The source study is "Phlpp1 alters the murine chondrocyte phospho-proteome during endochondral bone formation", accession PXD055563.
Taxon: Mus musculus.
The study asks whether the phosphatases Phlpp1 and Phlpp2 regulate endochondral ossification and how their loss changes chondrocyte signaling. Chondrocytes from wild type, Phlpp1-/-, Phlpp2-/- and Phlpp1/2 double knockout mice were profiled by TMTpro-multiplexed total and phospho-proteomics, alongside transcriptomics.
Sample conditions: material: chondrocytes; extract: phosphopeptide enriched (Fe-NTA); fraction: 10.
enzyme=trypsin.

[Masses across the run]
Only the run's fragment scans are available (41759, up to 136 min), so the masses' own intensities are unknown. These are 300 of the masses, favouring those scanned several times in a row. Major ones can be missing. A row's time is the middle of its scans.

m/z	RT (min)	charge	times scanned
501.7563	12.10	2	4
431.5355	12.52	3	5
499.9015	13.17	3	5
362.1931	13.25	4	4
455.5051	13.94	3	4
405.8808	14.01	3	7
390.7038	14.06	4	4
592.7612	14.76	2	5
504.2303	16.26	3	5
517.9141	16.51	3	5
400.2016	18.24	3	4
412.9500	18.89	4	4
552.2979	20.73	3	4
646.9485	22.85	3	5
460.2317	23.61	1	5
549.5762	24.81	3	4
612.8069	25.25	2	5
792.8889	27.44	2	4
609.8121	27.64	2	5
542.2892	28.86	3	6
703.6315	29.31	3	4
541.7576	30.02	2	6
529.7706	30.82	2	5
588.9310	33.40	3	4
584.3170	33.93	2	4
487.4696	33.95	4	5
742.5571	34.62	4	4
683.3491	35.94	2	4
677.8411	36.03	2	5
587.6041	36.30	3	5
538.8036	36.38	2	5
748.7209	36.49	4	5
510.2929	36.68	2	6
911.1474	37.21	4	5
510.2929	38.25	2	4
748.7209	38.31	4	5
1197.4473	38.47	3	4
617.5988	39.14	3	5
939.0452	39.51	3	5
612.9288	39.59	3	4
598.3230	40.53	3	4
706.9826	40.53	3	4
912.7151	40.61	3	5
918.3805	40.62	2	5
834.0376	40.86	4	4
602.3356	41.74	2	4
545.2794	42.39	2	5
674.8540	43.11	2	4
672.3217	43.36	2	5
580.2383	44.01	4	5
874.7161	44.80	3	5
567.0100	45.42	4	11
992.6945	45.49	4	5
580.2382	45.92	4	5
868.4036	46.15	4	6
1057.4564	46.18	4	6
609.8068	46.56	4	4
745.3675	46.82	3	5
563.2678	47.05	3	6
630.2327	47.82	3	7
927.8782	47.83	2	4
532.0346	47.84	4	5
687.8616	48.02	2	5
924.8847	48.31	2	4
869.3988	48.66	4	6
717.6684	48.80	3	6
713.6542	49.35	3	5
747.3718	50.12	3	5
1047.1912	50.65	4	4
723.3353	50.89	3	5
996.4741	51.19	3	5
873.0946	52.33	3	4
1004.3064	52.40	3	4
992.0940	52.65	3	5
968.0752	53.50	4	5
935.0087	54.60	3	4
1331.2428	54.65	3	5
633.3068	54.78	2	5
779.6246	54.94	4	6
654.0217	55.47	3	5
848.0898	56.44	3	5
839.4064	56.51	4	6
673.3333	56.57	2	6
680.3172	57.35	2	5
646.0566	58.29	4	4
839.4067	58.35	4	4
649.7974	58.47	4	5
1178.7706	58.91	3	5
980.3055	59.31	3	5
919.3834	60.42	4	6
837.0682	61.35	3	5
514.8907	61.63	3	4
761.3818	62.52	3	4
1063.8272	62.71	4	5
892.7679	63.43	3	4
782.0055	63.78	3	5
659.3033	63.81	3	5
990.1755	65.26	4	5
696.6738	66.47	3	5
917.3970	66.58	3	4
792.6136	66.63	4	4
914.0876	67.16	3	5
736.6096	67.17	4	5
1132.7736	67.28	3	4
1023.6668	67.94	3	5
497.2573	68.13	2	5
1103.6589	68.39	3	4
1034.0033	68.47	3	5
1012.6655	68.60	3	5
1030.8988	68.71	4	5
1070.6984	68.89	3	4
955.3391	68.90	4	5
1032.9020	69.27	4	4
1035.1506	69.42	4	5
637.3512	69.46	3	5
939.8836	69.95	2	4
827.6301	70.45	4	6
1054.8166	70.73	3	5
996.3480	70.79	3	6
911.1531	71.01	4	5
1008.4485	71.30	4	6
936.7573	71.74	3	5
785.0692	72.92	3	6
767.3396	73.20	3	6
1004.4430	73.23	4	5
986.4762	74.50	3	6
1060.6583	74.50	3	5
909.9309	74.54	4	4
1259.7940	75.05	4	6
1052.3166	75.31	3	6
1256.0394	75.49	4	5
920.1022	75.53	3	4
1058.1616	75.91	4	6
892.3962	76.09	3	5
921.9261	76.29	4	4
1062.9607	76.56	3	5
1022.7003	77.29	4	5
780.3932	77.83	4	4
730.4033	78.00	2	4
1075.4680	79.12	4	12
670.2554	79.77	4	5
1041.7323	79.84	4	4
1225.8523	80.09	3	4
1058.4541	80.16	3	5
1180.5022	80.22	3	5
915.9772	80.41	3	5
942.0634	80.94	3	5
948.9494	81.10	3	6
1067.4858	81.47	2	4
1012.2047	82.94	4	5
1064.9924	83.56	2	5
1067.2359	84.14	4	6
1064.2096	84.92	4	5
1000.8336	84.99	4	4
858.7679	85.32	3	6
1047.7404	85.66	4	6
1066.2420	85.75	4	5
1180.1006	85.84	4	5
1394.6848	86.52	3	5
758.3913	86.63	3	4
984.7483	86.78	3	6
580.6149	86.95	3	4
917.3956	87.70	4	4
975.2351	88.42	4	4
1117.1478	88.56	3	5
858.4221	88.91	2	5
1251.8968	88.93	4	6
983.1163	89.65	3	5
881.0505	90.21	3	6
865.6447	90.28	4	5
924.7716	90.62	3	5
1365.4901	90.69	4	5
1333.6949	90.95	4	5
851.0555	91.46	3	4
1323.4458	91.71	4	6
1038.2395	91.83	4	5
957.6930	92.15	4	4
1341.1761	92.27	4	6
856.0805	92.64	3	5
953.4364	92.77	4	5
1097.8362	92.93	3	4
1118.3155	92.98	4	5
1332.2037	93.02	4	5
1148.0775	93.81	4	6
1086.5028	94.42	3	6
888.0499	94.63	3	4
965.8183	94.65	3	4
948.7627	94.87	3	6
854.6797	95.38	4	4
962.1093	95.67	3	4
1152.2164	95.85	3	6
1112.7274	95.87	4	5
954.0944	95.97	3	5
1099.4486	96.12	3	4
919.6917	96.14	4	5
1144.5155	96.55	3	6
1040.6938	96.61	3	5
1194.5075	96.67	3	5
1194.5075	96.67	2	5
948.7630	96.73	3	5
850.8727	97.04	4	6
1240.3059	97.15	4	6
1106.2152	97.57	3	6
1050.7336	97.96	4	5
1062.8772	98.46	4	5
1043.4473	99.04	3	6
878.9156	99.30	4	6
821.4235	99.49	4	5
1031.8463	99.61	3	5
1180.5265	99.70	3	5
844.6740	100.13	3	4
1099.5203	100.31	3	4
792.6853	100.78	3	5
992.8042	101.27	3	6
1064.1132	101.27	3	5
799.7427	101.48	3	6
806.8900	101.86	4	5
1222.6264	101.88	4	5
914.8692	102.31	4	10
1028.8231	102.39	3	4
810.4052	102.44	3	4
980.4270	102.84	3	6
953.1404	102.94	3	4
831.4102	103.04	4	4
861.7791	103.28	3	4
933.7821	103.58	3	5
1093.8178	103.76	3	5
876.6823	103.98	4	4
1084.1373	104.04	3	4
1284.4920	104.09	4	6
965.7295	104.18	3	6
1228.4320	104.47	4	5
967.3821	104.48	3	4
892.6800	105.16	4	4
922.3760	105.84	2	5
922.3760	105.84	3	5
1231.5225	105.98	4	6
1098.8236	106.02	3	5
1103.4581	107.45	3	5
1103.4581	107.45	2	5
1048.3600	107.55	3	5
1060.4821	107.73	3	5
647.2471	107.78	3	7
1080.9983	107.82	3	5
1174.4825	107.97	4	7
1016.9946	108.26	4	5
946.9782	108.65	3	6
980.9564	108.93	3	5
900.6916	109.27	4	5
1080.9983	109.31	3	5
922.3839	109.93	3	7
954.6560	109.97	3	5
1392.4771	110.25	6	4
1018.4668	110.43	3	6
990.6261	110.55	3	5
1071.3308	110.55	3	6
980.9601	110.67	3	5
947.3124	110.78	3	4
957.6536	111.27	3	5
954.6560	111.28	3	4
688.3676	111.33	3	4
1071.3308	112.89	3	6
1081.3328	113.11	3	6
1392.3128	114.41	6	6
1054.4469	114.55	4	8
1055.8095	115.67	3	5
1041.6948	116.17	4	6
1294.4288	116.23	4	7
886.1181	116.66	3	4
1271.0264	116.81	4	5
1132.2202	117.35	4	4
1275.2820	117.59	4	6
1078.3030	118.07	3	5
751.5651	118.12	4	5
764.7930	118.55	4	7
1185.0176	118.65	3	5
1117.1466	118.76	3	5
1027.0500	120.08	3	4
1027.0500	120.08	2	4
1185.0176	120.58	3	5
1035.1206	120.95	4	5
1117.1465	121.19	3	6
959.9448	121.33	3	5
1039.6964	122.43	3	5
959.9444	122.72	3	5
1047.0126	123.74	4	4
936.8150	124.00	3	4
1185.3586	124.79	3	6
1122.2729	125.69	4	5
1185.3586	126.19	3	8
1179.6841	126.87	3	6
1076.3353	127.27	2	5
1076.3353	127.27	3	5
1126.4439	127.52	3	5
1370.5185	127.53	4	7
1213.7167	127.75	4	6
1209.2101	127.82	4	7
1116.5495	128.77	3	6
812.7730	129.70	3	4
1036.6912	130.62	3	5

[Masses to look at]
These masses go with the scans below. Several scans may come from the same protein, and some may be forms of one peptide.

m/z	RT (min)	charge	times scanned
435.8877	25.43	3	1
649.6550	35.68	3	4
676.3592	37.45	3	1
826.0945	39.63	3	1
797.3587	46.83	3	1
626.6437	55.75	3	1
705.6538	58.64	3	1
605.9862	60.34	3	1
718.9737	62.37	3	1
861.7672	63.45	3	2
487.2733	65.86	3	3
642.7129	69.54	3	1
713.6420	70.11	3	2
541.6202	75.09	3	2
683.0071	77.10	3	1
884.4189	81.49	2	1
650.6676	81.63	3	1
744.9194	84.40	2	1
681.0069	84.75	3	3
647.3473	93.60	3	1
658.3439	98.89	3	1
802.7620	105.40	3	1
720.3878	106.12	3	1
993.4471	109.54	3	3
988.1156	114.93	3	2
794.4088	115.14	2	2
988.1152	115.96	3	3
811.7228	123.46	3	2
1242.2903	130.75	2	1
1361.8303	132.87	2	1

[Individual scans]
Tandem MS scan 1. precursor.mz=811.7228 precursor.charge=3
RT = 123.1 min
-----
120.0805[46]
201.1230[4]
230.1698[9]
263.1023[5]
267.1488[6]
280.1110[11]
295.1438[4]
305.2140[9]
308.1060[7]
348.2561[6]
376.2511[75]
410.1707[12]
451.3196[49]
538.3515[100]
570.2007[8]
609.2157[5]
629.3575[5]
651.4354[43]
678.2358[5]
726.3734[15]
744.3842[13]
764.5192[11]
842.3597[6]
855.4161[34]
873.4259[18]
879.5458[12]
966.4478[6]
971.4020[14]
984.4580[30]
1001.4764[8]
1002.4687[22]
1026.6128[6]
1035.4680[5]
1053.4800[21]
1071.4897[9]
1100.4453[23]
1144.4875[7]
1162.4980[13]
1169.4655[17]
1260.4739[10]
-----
Peak labels: y1 +K[TMTpro] (451.3196), y2 +S (538.3515), y3 +L (651.4354), y4 +L (764.5192), y5 +D (879.5458), y6 +F (1026.6128), b1 +[TMTpro]-A (376.2511), b5 (842.3597), b6 +E (971.4020), b7 +E (1100.4453), b8 +C[Carbamidomethyl] (1260.4739), b4-98 (629.3575), b5-98 (744.3842), b6-98 (873.4259), b7-98 (1002.4687), b8-98 (1162.4980), a1 (348.2561), int. LS (201.1230), int. FD (263.1023), int. FF-28 (267.1488), int. C[Carbamidomethyl]F-28 (280.1110), int. FF (295.1438), int. C[Carbamidomethyl]F (308.1060), int. FFD (410.1707), int. C[Carbamidomethyl]FFD (570.2007), imm. F (120.0805), cleaved tag (305.2140)
Plausible peptides:
1) [TMTpro]-APS[Phospho]SDEEC[Carbamidomethyl]FFDLLSK[TMTpro]: weak, 55%
2) [TMTpro]-APSS[Phospho]DEEC[Carbamidomethyl]FFDLLSK[TMTpro]: weak, 45%

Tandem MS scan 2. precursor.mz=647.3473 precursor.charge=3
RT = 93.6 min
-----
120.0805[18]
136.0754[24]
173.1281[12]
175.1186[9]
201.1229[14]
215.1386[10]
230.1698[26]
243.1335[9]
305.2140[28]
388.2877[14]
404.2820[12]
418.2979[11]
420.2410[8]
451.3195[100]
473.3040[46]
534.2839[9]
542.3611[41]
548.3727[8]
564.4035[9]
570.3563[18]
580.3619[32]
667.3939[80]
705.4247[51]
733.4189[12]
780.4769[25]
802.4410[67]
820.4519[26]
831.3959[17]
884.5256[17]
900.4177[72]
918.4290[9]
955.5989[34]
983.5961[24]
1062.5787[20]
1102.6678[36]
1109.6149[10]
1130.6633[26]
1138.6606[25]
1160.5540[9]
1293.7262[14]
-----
Peak labels: y1 +K[TMTpro] (451.3195), y2 +E (580.3619), y3 +S (667.3939), y4 +I (780.4769), b1 +[TMTpro]-V (404.2820), b4 +S[Phospho]PY (831.3959), b5 +S (918.4290), b7 +LE (1160.5540), b2-98 (473.3040), b3-98 (570.3563), b4-98 (733.4189), b5-98 (820.4519), b5-18 (900.4177), b7-98 (1062.5787), int. SL-28 (173.1281), int. SL (201.1229), int. LE-28 (215.1386), int. LE (243.1335), imm. Y (136.0754), cleaved tag (305.2140)
Plausible peptides:
1) [TMTpro]-VS[Phospho]PYSLEISEK[TMTpro]: very strong, 99%

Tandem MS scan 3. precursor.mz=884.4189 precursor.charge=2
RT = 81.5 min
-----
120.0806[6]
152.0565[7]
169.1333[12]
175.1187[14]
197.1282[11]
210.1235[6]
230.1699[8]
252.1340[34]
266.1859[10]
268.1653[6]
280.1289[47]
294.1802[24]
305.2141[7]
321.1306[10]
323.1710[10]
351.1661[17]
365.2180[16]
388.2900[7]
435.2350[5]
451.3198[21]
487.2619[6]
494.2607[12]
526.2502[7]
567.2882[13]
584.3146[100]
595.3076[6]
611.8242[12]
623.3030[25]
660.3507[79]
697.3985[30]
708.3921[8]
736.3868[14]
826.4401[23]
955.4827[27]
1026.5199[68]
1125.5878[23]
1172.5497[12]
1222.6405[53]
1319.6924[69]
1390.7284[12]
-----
Peak labels: y1 +R (175.1187), y5 (487.2619), y6 +P (584.3146), y7 +L (697.3985), y8 +E (826.4401), y9 +E (955.4827), y10 +A (1026.5199), y11 +V (1125.5878), y12 +P (1222.6405), y12^2 (611.8242), y13 +P (1319.6924), y13^2 (660.3507), y14 +A (1390.7284), y6-17 (567.2882), b3-98 (280.1289), b4-98 (351.1661), int. PV-28 (169.1333), int. PV (197.1282), int. PGP (252.1340), int. PVA (268.1653), int. PPV (294.1802), int. PGPA (323.1710), int. APPV (365.2180), int. PPVAE (494.2607), int. PVAEE (526.2502), int. PPVAEE (623.3030)
Plausible peptides:
1) [Acetyl]-AS[Phospho]PAPPVAEELPGPASR: very strong, 99%

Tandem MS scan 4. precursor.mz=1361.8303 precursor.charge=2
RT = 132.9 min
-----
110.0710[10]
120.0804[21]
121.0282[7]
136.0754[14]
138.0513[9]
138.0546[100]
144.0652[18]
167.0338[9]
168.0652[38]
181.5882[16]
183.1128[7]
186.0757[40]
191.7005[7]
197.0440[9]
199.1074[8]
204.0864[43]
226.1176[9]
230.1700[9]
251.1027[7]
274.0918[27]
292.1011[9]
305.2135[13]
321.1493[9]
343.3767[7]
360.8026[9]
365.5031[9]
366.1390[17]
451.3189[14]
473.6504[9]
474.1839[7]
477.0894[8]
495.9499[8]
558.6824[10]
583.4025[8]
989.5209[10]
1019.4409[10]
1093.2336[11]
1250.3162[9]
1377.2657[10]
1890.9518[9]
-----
Peak labels: no ion series assigned
Plausible peptides: unidentified

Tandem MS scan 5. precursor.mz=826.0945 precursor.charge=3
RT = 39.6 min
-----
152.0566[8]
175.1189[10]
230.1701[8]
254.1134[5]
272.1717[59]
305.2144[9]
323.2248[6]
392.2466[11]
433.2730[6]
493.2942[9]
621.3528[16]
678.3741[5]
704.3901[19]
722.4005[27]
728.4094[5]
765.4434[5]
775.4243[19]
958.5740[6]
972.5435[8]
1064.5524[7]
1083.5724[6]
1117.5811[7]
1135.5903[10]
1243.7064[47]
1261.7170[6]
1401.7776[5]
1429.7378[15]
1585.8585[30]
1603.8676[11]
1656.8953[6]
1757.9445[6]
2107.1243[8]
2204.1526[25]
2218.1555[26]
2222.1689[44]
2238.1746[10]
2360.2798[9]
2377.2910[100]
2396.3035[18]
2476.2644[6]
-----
Peak labels: y1 +R (175.1189), y2 +P (272.1717), b1 +[TMTpro]-S (392.2466), b2 +T (493.2942), b3 +Q (621.3528), b4 +T (722.4005), b8 (1064.5524), b9 +A (1135.5903), y6-98 (958.5740), y9-98 (1243.7064), y11-98 (1401.7776), y13-98 (1585.8585), y14-98 (1656.8953), y15-98 (1757.9445), b4-18 (704.3901), b5-18 (775.4243), b9-18 (1117.5811), b16-98 (2107.1243), p (2476.2644), cleaved tag (305.2144)
Plausible peptides:
1) [TMTpro]-STQTAPSSAPSTGQK[TMTpro]S[Phospho]PR: very strong, 98%

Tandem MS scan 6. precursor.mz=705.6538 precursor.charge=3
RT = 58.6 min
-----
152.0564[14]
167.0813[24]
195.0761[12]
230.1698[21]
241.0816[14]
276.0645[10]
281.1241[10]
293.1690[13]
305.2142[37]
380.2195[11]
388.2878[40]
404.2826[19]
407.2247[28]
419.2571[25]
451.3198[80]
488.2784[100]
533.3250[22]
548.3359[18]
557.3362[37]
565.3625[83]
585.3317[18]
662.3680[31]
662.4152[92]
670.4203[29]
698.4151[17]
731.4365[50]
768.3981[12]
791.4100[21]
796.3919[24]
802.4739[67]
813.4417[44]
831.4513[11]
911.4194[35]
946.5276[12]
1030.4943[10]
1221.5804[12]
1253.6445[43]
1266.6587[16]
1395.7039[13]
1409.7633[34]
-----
Peak labels: y1 +K[TMTpro] (451.3198), y2 +N (565.3625), y3 +P (662.4152), b1 +[TMTpro]-N (419.2571), b4 +S[Phospho]PL (796.3919), b5 +D (911.4194), y2-17 (548.3359), y4-98 (731.4365), y5-98 (802.4739), y7-98 (946.5276), y9-98 (1221.5804), b2-98 (488.2784), b3-98 (585.3317), b4-98 (698.4151), b5-98 (813.4417), b7-98 (1030.4943), a4 (768.3981), int. DC[Carbamidomethyl] (276.0645), cleaved tag (305.2142)
Plausible peptides:
1) [TMTpro]-NS[Phospho]PLDC[Carbamidomethyl]GSAS[Phospho]PNK[TMTpro]: very strong, 99%

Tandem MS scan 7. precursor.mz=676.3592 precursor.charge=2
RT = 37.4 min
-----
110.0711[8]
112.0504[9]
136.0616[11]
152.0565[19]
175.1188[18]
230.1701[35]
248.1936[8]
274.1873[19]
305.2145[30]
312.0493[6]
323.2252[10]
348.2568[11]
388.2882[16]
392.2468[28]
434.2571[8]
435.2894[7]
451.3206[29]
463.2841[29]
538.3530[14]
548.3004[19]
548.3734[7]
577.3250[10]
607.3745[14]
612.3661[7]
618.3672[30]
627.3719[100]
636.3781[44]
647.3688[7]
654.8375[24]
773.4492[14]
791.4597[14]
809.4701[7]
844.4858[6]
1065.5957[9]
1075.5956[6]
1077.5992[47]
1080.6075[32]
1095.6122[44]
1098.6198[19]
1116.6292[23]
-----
Peak labels: y1 +K[TMTpro] (451.3206), y2 +S (538.3530), b1 +[TMTpro]-S (392.2468), b2 +A (463.2841), b4 +PS (647.3688), y3-98 (607.3745), y5-98 (791.4597), a2 (435.2894), p-98^2 (627.3719), cleaved tag (305.2145)
Plausible peptides:
1) [TMTpro]-SAPSS[Phospho]SK[TMTpro]: strong, 95%

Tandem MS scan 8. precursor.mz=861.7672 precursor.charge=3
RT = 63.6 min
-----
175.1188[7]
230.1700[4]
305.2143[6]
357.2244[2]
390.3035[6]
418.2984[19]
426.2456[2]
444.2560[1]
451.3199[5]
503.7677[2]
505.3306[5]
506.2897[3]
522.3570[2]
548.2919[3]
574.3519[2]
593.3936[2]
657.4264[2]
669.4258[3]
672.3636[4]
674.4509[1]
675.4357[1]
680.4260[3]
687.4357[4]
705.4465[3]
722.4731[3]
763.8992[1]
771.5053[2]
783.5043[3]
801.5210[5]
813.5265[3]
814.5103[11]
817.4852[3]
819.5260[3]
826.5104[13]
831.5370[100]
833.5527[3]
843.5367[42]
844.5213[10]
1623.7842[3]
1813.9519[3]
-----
Peak labels: y1 +K[TMTpro] (451.3199), y2 +A (522.3570), y3 +A (593.3936), y4 +S (680.4260), y5 +H (817.4852), y16 (1813.9519), b2 +[TMTpro]-SN (506.2897), y2-17 (505.3306), b4-98 (672.3636), cleaved tag (305.2143)
Plausible peptides:
1) [TMTpro]-SNPS[Phospho]PPSAAMGSAVQHSAAK[TMTpro]: strong, 85%

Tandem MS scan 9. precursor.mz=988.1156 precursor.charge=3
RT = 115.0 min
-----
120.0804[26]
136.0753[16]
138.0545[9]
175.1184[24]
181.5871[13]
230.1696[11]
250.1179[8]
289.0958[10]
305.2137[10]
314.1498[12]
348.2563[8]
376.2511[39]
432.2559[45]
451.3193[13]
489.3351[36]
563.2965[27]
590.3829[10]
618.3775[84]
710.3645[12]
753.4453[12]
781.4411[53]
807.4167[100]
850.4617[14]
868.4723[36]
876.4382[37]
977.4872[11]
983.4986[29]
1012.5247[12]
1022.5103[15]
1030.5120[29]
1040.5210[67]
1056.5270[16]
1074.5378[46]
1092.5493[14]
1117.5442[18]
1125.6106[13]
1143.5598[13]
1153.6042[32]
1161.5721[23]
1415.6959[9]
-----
Peak labels: y1 +R (175.1184), y4 +GSL (432.2559), y5 +M (563.2965), y6 +F (710.3645), y7 +P (807.4167), b1 +[TMTpro]-A (376.2511), b2 +L (489.3351), b3 +E (618.3775), b4 +Y (781.4411), b5 +S (868.4723), b6 +N[Deamidated] (983.4986), b7 +G (1040.5210), b8 +I (1153.6042), b10 +FD (1415.6959), y8-98 (876.4382), y9-98 (977.4872), y10-98 (1074.5378), y11-98 (1161.5721), b5-18 (850.4617), b7-18 (1022.5103), a1 (348.2563), a3 (590.3829), a4 (753.4453), a7 (1012.5247), a8 (1125.6106), int. C[Carbamidomethyl]Q (289.0958), imm. F (120.0804), imm. Y (136.0753), cleaved tag (305.2137)
Plausible peptides:
1) [TMTpro]-ALEYSN[Deamidated]GIFDC[Carbamidomethyl]QSPTS[Phospho]PFMGSLR: strong, 90%

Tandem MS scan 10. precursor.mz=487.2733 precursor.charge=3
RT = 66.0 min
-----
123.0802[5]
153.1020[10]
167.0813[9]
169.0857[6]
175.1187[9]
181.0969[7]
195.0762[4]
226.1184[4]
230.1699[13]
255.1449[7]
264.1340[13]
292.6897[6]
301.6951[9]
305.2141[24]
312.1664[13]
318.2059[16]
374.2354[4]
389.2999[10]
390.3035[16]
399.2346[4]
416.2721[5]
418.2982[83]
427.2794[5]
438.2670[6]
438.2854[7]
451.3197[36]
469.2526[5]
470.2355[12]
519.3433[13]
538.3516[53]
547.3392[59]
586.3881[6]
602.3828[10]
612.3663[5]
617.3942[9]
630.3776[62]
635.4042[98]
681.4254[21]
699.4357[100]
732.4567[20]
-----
Peak labels: y1 +K[TMTpro] (451.3197), y2 +S (538.3516), y3 +P (635.4042), y3^2 (318.2059), y4 +P (732.4567), b1 +[TMTpro]-L (418.2982), b2 +E (547.3392), y3-18 (617.3942), b3-98 (630.3776), a1 (390.3035), a2 (519.3433), cleaved tag (305.2141)
Plausible peptides:
1) [TMTpro]-LET[Phospho]PPSK[TMTpro]: very strong, 99%

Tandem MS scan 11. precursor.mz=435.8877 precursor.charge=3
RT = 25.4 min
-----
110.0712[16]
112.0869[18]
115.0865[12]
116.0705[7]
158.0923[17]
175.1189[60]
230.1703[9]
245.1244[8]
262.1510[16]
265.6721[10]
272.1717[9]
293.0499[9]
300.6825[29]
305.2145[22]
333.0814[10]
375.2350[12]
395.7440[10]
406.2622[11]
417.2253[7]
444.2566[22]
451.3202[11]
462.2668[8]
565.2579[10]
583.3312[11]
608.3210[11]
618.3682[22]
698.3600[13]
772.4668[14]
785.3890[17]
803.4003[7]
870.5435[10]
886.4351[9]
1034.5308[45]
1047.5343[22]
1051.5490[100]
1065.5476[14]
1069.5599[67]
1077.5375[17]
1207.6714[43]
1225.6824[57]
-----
Peak labels: y1 +R (175.1189), y2 +S (262.1510), y3 +L (375.2350), b1 +[TMTpro]-T (406.2622), b3 +SD (608.3210), y1-17 (158.0923), y2-17 (245.1244), y4-98 (444.2566), y5-98^2 (300.6825), b5-98^2 (417.2253), imm. R-17 (112.0869), cleaved tag (305.2145)
Plausible peptides:
1) [TMTpro]-TSDRS[Phospho]LSR: strong, 85%
2) [TMTpro]-TS[Phospho]DRSLSR: very weak, 10%

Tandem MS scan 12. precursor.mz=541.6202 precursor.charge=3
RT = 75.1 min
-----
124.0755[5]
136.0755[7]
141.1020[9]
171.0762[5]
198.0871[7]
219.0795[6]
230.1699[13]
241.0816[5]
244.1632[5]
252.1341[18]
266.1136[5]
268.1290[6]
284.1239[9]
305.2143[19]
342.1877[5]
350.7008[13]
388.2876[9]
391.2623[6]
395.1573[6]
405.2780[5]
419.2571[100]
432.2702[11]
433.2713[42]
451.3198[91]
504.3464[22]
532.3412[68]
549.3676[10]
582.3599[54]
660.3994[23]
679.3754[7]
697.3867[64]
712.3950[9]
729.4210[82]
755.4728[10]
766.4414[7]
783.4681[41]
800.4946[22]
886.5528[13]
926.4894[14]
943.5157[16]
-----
Peak labels: y1 +K[TMTpro] (451.3198), y2 +M (582.3599), y3 +D (697.3867), b1 +[TMTpro]-N (419.2571), b2 +L (532.3412), b3 +Q (660.3994), y3-18 (679.3754), b4-98 (729.4210), b6-98 (943.5157), a1 (391.2623), a2 (504.3464), cleaved tag (305.2143)
Plausible peptides:
1) [TMTpro]-NLQS[Phospho]VDMK[TMTpro]: very strong, 99%

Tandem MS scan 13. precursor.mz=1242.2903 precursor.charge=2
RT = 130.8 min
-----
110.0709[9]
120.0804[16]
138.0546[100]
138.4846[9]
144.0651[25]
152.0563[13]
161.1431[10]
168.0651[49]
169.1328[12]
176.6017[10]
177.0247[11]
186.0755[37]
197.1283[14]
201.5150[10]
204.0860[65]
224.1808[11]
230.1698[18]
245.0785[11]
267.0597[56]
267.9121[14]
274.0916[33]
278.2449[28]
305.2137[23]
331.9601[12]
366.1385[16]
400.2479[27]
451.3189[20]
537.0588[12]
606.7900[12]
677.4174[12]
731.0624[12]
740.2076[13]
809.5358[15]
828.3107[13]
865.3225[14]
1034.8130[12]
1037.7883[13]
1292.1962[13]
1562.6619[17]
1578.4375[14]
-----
Peak labels: no ion series assigned
Plausible peptides: no confident match

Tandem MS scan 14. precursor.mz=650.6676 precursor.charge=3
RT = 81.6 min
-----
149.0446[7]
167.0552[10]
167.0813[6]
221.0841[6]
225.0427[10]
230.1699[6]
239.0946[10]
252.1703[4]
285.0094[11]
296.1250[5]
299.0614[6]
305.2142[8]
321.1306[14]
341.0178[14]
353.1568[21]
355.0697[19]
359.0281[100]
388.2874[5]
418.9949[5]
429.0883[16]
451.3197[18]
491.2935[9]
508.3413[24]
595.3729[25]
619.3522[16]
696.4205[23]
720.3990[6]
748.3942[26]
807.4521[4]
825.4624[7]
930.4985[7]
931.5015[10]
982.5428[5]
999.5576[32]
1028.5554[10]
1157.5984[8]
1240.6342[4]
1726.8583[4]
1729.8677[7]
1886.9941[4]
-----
Peak labels: y1 +K[TMTpro] (451.3197), y2 +G (508.3413), y3 +S (595.3729), y4 +T (696.4205), y5 +E (825.4624), b1 +[TMTpro]-W (491.2935), b2 +Q (619.3522), b3 +E (748.3942), y5-18 (807.4521), b5-98 (930.4985), a3 (720.3990), cleaved tag (305.2142)
Plausible peptides:
1) [TMTpro]-WQELS[Phospho]PETSGK[TMTpro]: very strong, 99%

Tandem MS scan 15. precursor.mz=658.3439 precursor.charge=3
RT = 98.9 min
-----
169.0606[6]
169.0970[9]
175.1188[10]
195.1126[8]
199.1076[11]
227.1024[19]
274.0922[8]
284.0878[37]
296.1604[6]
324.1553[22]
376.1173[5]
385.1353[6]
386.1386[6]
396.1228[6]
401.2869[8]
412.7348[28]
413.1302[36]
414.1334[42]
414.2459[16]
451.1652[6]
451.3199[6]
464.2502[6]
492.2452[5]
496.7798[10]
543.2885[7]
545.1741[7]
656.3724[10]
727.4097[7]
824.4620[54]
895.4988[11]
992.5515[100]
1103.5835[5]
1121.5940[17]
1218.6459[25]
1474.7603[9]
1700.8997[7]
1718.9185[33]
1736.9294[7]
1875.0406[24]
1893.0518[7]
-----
Peak labels: y1 +R (175.1188), y3 +LL (401.2869), b10-98 (1474.7603), b12-98 (1700.8997)
Plausible peptides:
1) [TMTpro]-TQRLSAET[Phospho]WDLLR: very weak, 30%
2) [TMTpro]-TQRLS[Phospho]AETWDLLR: very weak, 20%
3) [TMTpro]-T[Phospho]QRLSAETWDLLR: very weak, 10%

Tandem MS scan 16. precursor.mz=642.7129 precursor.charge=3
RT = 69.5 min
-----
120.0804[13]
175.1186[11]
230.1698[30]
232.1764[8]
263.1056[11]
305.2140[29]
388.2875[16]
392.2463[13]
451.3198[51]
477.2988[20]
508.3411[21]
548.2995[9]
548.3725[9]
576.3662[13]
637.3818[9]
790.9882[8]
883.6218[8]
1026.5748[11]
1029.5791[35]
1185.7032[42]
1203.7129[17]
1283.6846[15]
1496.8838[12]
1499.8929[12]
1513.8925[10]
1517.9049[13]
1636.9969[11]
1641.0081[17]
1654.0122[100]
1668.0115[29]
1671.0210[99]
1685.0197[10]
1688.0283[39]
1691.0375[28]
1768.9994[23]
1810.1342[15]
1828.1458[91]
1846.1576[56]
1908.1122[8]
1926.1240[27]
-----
Peak labels: y1 +K[TMTpro] (451.3198), y2 +K[TMTpro] (883.6218), b1 +[TMTpro]-S (392.2463), b3-98 (548.2995), p (1926.1240), cleaved tag (305.2140)
Plausible peptides:
1) [TMTpro]-SS[Phospho]SLGNLK[TMTpro]K[TMTpro]: weak, 55%
2) [TMTpro]-SSS[Phospho]LGNLK[TMTpro]K[TMTpro]: very weak, 35%

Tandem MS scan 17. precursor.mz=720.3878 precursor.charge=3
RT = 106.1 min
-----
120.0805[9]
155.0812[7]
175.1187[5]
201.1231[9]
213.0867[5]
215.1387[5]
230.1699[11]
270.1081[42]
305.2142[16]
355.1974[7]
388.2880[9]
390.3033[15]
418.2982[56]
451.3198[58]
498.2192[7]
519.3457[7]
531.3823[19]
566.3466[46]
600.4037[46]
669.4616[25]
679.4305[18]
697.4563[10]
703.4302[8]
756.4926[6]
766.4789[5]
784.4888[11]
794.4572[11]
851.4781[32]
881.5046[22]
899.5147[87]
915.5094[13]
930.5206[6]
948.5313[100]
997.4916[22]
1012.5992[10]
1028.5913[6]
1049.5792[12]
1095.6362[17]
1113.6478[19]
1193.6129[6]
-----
Peak labels: y1 +K[TMTpro] (451.3198), y2 +D (566.3466), y3 +L (679.4305), y4 +D (794.4572), y5 +G (851.4781), y6 +P (948.5313), y7 +T (1049.5792), b1 +[TMTpro]-I (418.2982), b2 +I (531.3823), b6 (997.4916), y6-18 (930.5206), b3-98 (600.4037), b4-98 (697.4563), b5-98 (784.4888), b6-98 (899.5147), b7-98 (1012.5992), b8-98 (1113.6478), b8-18 (1193.6129), a1 (390.3033), int. PG (155.0812), int. IT (215.1387), int. PGD (270.1081), int. PGDLD (498.2192), cleaved tag (305.2142)
Plausible peptides:
1) [TMTpro]-IIS[Phospho]PSDITPGDLDK[TMTpro]: very strong, 98%

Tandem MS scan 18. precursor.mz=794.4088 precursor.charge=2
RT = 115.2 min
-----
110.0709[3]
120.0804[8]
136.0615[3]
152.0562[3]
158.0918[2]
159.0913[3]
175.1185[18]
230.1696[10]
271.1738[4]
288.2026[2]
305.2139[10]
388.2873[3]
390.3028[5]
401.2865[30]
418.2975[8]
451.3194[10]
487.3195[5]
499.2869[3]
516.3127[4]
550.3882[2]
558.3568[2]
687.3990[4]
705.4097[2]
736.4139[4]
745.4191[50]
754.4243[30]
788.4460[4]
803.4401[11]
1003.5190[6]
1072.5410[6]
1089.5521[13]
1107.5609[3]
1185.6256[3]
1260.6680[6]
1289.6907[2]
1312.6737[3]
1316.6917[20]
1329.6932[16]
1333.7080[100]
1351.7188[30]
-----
Peak labels: y1 +R (175.1185), y2 +L (288.2026), y3 +L (401.2865), y4 +D (516.3127), y6 +TW (803.4401), y8 +AE (1003.5190), b1 +[TMTpro]-L (418.2975), y1-17 (158.0918), y2-17 (271.1738), y4-17 (499.2869), y9-98 (1072.5410), b2-98 (487.3195), b3-98 (558.3568), b4-98 (687.3990), b5-98 (788.4460), b7-98 (1089.5521), a1 (390.3028), p-98^2 (745.4191), imm. W (159.0913), cleaved tag (305.2139)
Plausible peptides:
1) [TMTpro]-LS[Phospho]AETWDLLR: very strong, 99%

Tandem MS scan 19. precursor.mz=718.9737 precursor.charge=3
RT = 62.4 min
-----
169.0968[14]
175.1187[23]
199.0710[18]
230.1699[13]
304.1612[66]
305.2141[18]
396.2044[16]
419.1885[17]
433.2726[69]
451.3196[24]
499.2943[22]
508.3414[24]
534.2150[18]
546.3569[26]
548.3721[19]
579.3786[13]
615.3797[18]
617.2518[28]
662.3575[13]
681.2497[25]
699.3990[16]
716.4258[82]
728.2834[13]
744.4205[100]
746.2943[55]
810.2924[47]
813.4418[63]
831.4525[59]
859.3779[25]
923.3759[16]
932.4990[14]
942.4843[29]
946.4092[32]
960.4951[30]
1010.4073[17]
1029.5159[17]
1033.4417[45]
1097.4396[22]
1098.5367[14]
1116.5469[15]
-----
Peak labels: y1 +R (175.1187), y2 +E (304.1612), y3 +D (419.1885), y4 +D (534.2150), y5 +M[Oxidation] (681.2497), y6 +E (810.2924), y7 +L (923.3759), y8 +S (1010.4073), y9 +S (1097.4396), b1 +[TMTpro]-Q (433.2726), b2 +L (546.3569), y5-64 (617.2518), y6-64 (746.2943), y7-64 (859.3779), y8-64 (946.4092), y9-64 (1033.4417), b3-98 (615.3797), b4-98 (744.4205), b5-98 (831.4525), b6-98 (960.4951), cleaved tag (305.2141)
Plausible peptides:
1) [TMTpro]-QLS[Phospho]ESESSLEM[Oxidation]DDER: strong, 90%
2) [TMTpro]-QLSES[Phospho]ESSLEM[Oxidation]DDER: very weak, 5%

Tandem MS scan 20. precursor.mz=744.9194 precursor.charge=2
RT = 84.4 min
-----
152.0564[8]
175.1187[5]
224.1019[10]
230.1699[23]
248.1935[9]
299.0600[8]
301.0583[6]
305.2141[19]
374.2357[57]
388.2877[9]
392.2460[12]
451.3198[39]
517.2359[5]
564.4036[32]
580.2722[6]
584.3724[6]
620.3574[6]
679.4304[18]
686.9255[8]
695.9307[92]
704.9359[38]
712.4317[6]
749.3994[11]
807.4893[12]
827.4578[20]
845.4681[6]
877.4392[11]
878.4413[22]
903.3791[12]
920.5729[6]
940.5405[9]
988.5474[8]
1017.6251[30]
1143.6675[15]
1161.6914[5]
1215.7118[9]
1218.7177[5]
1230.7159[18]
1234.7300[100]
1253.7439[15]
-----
Peak labels: y1 +K[TMTpro] (451.3198), y2 +L (564.4036), y3 +D (679.4304), y4 +Q (807.4893), y5 +L (920.5729), y6 +P (1017.6251), b3-98 (584.3724), b4-98 (712.4317), b5-98 (827.4578), b6-98 (940.5405), p-98^2 (695.9307), cleaved tag (305.2141)
Plausible peptides:
1) [TMTpro]-S[Phospho]PLQDLK[TMTpro]: very strong, 99%

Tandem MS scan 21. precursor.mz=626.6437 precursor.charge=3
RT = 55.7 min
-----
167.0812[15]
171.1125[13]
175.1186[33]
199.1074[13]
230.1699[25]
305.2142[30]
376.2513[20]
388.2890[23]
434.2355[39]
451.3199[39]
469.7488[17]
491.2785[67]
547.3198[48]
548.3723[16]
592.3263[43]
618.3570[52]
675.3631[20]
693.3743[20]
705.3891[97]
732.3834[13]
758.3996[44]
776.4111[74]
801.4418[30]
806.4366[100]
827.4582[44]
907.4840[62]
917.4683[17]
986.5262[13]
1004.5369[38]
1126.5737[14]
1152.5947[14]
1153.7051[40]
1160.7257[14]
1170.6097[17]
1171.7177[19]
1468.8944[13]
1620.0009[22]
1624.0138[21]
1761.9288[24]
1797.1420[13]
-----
Peak labels: y1 +R (175.1186), y4 +TAS (434.2355), y5 +I (547.3198), y6 +A (618.3570), y7 +S (705.3891), y8 +T (806.4366), y9 +T (907.4840), y10 +P (1004.5369), b1 +[TMTpro]-A (376.2513), b2 +D (491.2785), b3 +T (592.3263), b4 +T (693.3743), y10-18 (986.5262), b4-18 (675.3631), b5-98 (776.4111), int. PT-28 (171.1125), int. PT (199.1074), cleaved tag (305.2142)
Plausible peptides:
1) [TMTpro]-ADTTT[Phospho]PTTSAITASR: very strong, 98%

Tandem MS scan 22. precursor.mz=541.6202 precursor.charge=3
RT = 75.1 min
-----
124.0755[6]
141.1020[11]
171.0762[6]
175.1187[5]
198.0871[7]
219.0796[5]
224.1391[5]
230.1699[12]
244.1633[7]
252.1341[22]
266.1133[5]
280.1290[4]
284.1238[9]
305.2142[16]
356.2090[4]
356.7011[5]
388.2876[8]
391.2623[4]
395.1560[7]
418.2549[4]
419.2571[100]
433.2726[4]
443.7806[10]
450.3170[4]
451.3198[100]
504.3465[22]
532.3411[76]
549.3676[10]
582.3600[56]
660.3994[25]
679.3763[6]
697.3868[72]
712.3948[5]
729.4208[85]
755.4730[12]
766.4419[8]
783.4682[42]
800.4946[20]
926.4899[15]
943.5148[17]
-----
The same precursor as scan 12 and at about the same time. Shared peaks include scan 12's b1, b2, b3, y1, y2 and y3.
Peak labels: y1 +K[TMTpro] (451.3198), y2 +M (582.3600), y3 +D (697.3868), b1 +[TMTpro]-N (419.2571), b2 +L (532.3411), b3 +Q (660.3994), y3-18 (679.3763), b4-98 (729.4208), b6-98 (943.5148), a1 (391.2623), a2 (504.3465), cleaved tag (305.2142)
Plausible peptides:
1) [TMTpro]-NLQS[Phospho]VDMK[TMTpro]: very strong, 99%

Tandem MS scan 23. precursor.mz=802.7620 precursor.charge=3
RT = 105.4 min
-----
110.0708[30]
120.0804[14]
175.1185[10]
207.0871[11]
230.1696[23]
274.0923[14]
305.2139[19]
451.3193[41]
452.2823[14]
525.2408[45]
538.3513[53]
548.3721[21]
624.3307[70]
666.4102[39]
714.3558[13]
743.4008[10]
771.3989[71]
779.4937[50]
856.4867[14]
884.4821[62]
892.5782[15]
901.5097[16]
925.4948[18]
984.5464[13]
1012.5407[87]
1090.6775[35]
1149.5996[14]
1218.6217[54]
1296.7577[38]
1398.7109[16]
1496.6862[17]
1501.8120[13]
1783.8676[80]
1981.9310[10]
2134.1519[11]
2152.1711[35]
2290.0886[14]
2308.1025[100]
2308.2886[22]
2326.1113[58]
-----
Peak labels: y1 +K[TMTpro] (451.3193), y2 +S (538.3513), y3 +Q (666.4102), y4 +L (779.4937), y5 +I (892.5782), y7 +PT (1090.6775), b1 +[TMTpro]-F (452.2823), b3 +GD (624.3307), b4 +F (771.3989), b5 +L (884.4821), b6 +Q (1012.5407), b7 +H (1149.5996), y9-98 (1296.7577), b8-98 (1218.6217), b10-18 (1496.6862), a4 (743.4008), a5 (856.4867), a6 (984.5464), imm. H (110.0708), imm. F (120.0804), cleaved tag (305.2139)
Plausible peptides:
1) [TMTpro]-FGDFLQHS[Phospho]PTILQSK[TMTpro]: very strong, 99%

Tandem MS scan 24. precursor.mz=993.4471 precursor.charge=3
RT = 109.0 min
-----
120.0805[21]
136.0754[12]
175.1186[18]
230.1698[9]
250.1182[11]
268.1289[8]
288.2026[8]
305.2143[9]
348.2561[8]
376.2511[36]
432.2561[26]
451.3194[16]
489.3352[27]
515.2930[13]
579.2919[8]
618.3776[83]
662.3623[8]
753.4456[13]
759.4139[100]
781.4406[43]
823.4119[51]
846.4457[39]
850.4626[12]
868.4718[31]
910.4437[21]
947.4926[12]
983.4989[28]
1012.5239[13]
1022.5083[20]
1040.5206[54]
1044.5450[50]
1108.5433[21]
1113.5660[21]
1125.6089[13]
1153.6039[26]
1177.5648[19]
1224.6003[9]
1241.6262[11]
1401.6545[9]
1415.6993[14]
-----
Against scan 9, the neutral mass is about 15.99 Da heavier. Recurring here: that scan's b1, b2, b3, b4, y1 and y4. Shifted by that mass: scan 9's y5 to 579.2919, y7 to 823.4119.
Peak labels: y1 +R (175.1186), y2 +L (288.2026), y4 +GS (432.2561), y5 +M[Oxidation] (579.2919), y7 +PF (823.4119), y8 +S (910.4437), y10 +PT (1108.5433), b1 +[TMTpro]-A (376.2511), b2 +L (489.3352), b3 +E (618.3776), b4 +Y (781.4406), y5-64 (515.2930), y6-64 (662.3623), y7-64 (759.4139), y8-64 (846.4457), y9-64 (947.4926), y10-64 (1044.5450), y11-18 (1177.5648), b5-98 (850.4626), b7-98 (1022.5083), a1 (348.2561), a4 (753.4456), imm. F (120.0805), imm. Y (136.0754), cleaved tag (305.2143)
Plausible peptides:
1) [TMTpro]-ALEYS[Phospho]N[Deamidated]GIFDC[Carbamidomethyl]QSPTSPFM[Oxidation]GSLR: moderate, 75%
2) [TMTpro]-ALEYSNGIFDC[Carbamidomethyl]QS[Phospho]PTSPFM[Oxidation]GSLR isolated at M+1: very weak, 15%

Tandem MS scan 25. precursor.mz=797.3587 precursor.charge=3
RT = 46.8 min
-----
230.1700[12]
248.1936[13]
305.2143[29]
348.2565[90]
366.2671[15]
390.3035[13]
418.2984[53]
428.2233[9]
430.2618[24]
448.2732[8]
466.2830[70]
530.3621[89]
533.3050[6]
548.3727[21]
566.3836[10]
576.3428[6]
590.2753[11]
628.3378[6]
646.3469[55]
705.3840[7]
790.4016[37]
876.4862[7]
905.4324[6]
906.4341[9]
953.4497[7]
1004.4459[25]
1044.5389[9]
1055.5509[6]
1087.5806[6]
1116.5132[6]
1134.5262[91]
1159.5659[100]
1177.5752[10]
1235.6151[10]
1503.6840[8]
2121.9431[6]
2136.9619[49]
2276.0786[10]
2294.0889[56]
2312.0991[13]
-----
Peak labels: y5 (533.3050), y7 +QE (790.4016), y8 +D (905.4324), b2 +[TMTpro]-RD (576.3428), b3 +E (705.3840), b7-98 (1044.5389), b8-98 (1159.5659), cleaved tag (305.2143)
Plausible peptides:
1) [TMTpro]-RDEQAAS[Phospho]DPMDQETAVSR: strong, 90%

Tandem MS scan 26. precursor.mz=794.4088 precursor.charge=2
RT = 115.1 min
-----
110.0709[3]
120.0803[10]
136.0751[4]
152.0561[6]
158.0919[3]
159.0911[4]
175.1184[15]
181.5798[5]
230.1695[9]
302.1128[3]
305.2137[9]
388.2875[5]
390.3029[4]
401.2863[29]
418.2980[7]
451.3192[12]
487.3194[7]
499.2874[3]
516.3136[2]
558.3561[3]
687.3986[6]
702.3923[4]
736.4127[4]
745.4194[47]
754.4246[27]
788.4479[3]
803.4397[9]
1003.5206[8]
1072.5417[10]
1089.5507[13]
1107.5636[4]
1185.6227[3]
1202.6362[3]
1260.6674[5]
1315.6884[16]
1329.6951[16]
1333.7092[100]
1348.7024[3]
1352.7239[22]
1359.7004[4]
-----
Same precursor as scan 18 and at about the same time. The peaks in common include scan 18's b1, y1, y3, y4, y6 and y8.
Peak labels: y1 +R (175.1184), y3 +LL (401.2863), y4 +D (516.3136), y5 +W (702.3923), y6 +T (803.4397), y8 +AE (1003.5206), b1 +[TMTpro]-L (418.2980), y1-17 (158.0919), y4-17 (499.2874), y9-98 (1072.5417), b2-98 (487.3194), b3-98 (558.3561), b4-98 (687.3986), b5-98 (788.4479), b7-98 (1089.5507), b8-98 (1202.6362), a1 (390.3029), p-98^2 (745.4194), imm. W (159.0911), cleaved tag (305.2137)
Plausible peptides:
1) [TMTpro]-LS[Phospho]AETWDLLR: very strong, 99%

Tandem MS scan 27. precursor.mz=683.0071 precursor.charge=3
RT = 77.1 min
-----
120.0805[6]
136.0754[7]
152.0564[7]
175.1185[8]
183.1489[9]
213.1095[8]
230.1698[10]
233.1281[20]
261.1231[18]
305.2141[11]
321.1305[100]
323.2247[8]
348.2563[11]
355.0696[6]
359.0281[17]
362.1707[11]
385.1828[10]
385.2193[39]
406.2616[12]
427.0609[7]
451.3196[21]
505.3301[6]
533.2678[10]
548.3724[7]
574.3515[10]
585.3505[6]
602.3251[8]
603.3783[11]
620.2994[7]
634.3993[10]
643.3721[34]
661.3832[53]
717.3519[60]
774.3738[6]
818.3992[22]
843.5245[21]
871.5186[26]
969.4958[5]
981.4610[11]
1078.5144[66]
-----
Peak labels: y1 +R (175.1185), y5 (533.2678), y6 +S (620.2994), y7 +P (717.3519), y8 +T (818.3992), y9 +Y (981.4610), y10 +P (1078.5144), b1 +[TMTpro]-T (406.2616), b2 +V (505.3301), b6 (969.4958), b3-18 (574.3515), b4-98 (661.3832), b6-98 (871.5186), int. PY-28 (233.1281), int. PY (261.1231), int. PYT (362.1707), imm. Y (136.0754), cleaved tag (305.2141)
Plausible peptides:
1) [TMTpro]-TVSS[Phospho]PIPYTPSPSSSR: weak, 50%
2) [TMTpro]-TVS[Phospho]SPIPYTPSPSSSR: weak, 45%

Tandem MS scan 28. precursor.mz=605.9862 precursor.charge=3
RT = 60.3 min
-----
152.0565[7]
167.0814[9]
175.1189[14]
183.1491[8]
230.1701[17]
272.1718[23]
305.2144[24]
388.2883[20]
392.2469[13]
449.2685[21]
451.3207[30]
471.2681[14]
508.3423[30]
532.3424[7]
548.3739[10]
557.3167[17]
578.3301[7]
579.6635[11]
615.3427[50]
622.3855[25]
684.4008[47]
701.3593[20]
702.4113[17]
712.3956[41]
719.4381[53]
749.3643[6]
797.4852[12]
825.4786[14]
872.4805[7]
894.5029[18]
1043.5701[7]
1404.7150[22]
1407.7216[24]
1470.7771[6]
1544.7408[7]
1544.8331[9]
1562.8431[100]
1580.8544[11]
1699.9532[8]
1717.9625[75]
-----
Peak labels: y1 +K[TMTpro] (451.3207), y2 +G (508.3423), y3 +N (622.3855), y4 +P (719.4381), b1 +[TMTpro]-S (392.2469), b2 +G (449.2685), y4-17 (702.4113), b4-98 (615.3427), b5-98 (712.3956), b6-98 (825.4786), cleaved tag (305.2144)
Plausible peptides:
1) [TMTpro]-SGPS[Phospho]PLSSPNGK[TMTpro]: strong, 95%

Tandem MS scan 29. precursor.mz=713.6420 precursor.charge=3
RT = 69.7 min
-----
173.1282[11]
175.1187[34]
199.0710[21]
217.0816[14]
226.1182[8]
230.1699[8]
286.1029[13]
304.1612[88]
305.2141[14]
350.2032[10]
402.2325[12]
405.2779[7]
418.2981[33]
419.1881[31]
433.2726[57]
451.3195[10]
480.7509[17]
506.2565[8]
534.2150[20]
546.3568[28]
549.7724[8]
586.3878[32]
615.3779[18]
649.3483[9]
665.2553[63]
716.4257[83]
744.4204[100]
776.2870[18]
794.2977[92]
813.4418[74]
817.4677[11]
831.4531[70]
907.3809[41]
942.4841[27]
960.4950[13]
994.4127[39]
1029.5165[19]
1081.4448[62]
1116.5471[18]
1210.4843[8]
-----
Relative to scan 19, this peptide measures about 16.00 Da lighter. The peaks in common include scan 19's b1, b2, y1, y2, y3 and y4. Moved by the same mass: scan 19's y5 to 665.2553, y6 to 794.2977, y7 to 907.3809, y8 to 994.4127, y9 to 1081.4448.
Peak labels: y1 +R (175.1187), y2 +E (304.1612), y3 +D (419.1881), y4 +D (534.2150), y5 +M (665.2553), y6 +E (794.2977), y7 +L (907.3809), y8 +S (994.4127), y9 +S (1081.4448), y10 +E (1210.4843), b1 +[TMTpro]-Q (433.2726), b2 +L (546.3568), y6-18 (776.2870), b3-98 (615.3779), b4-98 (744.4204), b5-98 (831.4531), b6-98 (960.4950), a1 (405.2779), int. ES-18 (199.0710), int. ES (217.0816), cleaved tag (305.2141)
Plausible peptides:
1) [TMTpro]-QLS[Phospho]ESESSLEMDDER: strong, 95%
2) [TMTpro]-QLSES[Phospho]ESSLEMDDER: very weak, 5%

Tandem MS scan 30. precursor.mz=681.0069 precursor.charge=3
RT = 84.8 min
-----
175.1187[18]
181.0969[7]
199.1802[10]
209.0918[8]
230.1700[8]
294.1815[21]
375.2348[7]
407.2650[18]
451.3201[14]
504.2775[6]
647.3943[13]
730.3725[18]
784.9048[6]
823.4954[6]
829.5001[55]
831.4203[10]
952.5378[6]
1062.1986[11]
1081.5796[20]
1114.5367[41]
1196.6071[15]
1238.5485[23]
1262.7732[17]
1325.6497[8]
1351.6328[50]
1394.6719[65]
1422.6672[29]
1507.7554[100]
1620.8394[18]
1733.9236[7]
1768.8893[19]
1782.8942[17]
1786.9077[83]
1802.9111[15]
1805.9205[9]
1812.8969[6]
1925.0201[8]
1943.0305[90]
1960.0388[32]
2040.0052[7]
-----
Peak labels: y1 +R (175.1187), y3 +SL (375.2348), y4 +E (504.2775), y6 +PE (730.3725), y7 +T (831.4203), y10 +PGE (1114.5367), b2 +[TMTpro]-WR (647.3943), b4-98 (829.5001), b11-98^2 (784.9048)
Plausible peptides:
1) [TMTpro]-WRLS[Phospho]PGETPEESLR: very strong, 99%

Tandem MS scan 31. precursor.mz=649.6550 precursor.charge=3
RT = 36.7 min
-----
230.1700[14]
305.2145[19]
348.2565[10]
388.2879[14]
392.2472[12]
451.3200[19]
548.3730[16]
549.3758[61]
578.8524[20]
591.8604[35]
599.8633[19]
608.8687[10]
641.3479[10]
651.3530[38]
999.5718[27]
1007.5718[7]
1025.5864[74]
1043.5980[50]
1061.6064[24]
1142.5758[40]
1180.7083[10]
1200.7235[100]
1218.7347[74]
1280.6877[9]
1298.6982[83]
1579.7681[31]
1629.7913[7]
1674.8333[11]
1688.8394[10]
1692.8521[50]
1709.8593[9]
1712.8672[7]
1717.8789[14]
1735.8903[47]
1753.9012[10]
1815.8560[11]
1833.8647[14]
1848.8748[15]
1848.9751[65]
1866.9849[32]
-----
Peak labels: no ion series assigned
Plausible peptides: unassigned

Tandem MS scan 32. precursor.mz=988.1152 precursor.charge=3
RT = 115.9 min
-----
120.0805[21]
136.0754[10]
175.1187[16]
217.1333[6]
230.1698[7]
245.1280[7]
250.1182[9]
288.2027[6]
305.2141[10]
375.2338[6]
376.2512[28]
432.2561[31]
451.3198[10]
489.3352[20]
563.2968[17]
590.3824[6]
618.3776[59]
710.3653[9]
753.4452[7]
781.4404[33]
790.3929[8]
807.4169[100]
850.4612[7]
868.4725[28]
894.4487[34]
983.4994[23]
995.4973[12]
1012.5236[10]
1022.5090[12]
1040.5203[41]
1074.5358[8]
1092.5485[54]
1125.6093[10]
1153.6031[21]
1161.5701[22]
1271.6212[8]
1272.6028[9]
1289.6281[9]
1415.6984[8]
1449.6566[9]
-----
Peak labels: y1 +R (175.1187), y2 +L (288.2027), y3 +S (375.2338), y4 +G (432.2561), y5 +M (563.2968), y6 +F (710.3653), y7 +P (807.4169), y8 +S (894.4487), y9 +T (995.4973), y10 +P (1092.5485), b1 +[TMTpro]-A (376.2512), b2 +L (489.3352), b3 +E (618.3776), b4 +Y (781.4404), b5 +S (868.4725), y7-17 (790.3929), y10-18 (1074.5358), y11-98 (1161.5701), y12-98 (1289.6281), y13-98 (1449.6566), b5-18 (850.4612), b7-17 (1022.5090), a3 (590.3824), a4 (753.4452), int. PF-28 (217.1333), int. PF (245.1280), imm. F (120.0805), imm. Y (136.0754), cleaved tag (305.2141)
Plausible peptides:
1) [TMTpro]-ALEYSNGIFDC[Carbamidomethyl]QS[Phospho]PTSPFMGSLR isolated at M+1: moderate, 65%
2) [TMTpro]-ALEYS[Phospho]N[Deamidated]GIFDC[Carbamidomethyl]QSPTSPFMGSLR: very weak, 25%

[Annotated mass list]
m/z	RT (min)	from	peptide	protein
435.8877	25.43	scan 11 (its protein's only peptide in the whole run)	[TMTpro]-TSDRS[Phospho]LSR (site uncertain)	Usp31 (rests on one peptide)
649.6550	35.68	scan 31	no label	-
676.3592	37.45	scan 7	[TMTpro]-SAPSS[Phospho]SK[TMTpro]	Nup214 (or a close relative)
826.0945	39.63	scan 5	[TMTpro]-STQTAPSSAPSTGQK[TMTpro]S[Phospho]PR	Nup214
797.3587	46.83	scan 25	[TMTpro]-RDEQAAS[Phospho]DPMDQETAVSR	a variant or close relative of Mon2
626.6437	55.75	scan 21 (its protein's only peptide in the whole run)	[TMTpro]-ADTTT[Phospho]PTTSAITASR	Brd3 (rests on one peptide)
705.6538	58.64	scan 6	[TMTpro]-NS[Phospho]PLDC[Carbamidomethyl]GSAS[Phospho]PNK[TMTpro]	Ankrd17
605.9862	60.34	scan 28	[TMTpro]-SGPS[Phospho]PLSSPNGK[TMTpro]	Ankrd17
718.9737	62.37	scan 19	[TMTpro]-QLS[Phospho]ESESSLEM[Oxidation]DDER (site uncertain)	Ccdc6
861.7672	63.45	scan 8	[TMTpro]-SNPS[Phospho]PPSAAMGSAVQHSAAK[TMTpro]	Nup214
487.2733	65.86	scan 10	[TMTpro]-LET[Phospho]PPSK[TMTpro]	Nup214
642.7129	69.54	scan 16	[TMTpro]-SS[Phospho]SLGNLK[TMTpro]K[TMTpro] (site uncertain)	Ppfibp1
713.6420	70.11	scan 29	[TMTpro]-QLS[Phospho]ESESSLEMDDER (site uncertain)	Ccdc6
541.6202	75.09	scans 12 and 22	[TMTpro]-NLQS[Phospho]VDMK[TMTpro]	Cd44
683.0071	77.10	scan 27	[TMTpro]-TVSS[Phospho]PIPYTPSPSSSR (site uncertain)	Ccdc6
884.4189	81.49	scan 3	[Acetyl]-AS[Phospho]PAPPVAEELPGPASR	Gpsm1
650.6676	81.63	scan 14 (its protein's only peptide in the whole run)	[TMTpro]-WQELS[Phospho]PETSGK[TMTpro]	Rnf216 (rests on one peptide)
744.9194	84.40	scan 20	[TMTpro]-S[Phospho]PLQDLK[TMTpro]	Knl1
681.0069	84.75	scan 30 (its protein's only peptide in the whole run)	[TMTpro]-WRLS[Phospho]PGETPEESLR	Ppp1r18 (rests on one peptide)
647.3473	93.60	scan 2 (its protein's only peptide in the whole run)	[TMTpro]-VS[Phospho]PYSLEISEK[TMTpro]	Ankzf1 (rests on one peptide)
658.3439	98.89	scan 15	[TMTpro]-TQRLSAET[Phospho]WDLLR (only a guess)	Gpsm1, if the peptide is right
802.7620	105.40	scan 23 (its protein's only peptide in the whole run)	[TMTpro]-FGDFLQHS[Phospho]PTILQSK[TMTpro]	Kif20b (rests on one peptide)
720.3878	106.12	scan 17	[TMTpro]-IIS[Phospho]PSDITPGDLDK[TMTpro]	Knl1
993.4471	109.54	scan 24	[TMTpro]-ALEYS[Phospho]N[Deamidated]GIFDC[Carbamidomethyl]QSPTSPFM[Oxidation]GSLR (modification uncertain)	Ppfibp1
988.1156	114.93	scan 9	[TMTpro]-ALEYSN[Deamidated]GIFDC[Carbamidomethyl]QSPTS[Phospho]PFMGSLR	Ppfibp1
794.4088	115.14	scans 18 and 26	[TMTpro]-LS[Phospho]AETWDLLR	Gpsm1
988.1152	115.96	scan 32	[TMTpro]-ALEYSNGIFDC[Carbamidomethyl]QS[Phospho]PTSPFMGSLR isolated at M+1 (modification uncertain)	Ppfibp1
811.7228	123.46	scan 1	[TMTpro]-APS[Phospho]SDEEC[Carbamidomethyl]FFDLLSK[TMTpro] (site uncertain)	Gpsm1
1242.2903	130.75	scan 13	no label	-
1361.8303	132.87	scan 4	no label	-

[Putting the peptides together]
- Scans 1, 3, 18 and 26: 3 peptides of G-protein-signaling modulator 1 (Gpsm1, Q6IR34). These scans cover residues 2-18, 409-418 and 488-502 of its 673 residues. Scan 15 may belong here too.
- Scans 5, 7, 8 and 10: 4 peptides of Nuclear pore complex protein Nup214 (Nup214, Q80U93). These scans cover residues 645-662, 1136-1155, 1300-1306 and 1322-1328 of its 2085 residues. 1 of the peptides could also come from a close relative.
- Scans 6 and 28: 2 peptides of Ankyrin repeat domain-containing protein 17 (Ankrd17, Q99NH0). These scans cover residues 1689-1700 and 2054-2066 of its 2603 residues.
- Scans 9, 16, 24 and 32: 2 peptides of Liprin-beta-1 (Ppfibp1, Q8C8U0). These scans cover residues 25-47 and 433-441 of its 969 residues.
- Scans 17 and 20: 2 peptides of Outer kinetochore KNL1 complex subunit KNL1 (Knl1, Q66JQ7). These scans cover residues 32-38 and 792-805 of its 2119 residues.
- Scans 19, 27 and 29: 2 peptides of Coiled-coil domain-containing protein 6 (Ccdc6, D3YZP9). These scans cover residues 314-328 and 342-357 of its 469 residues.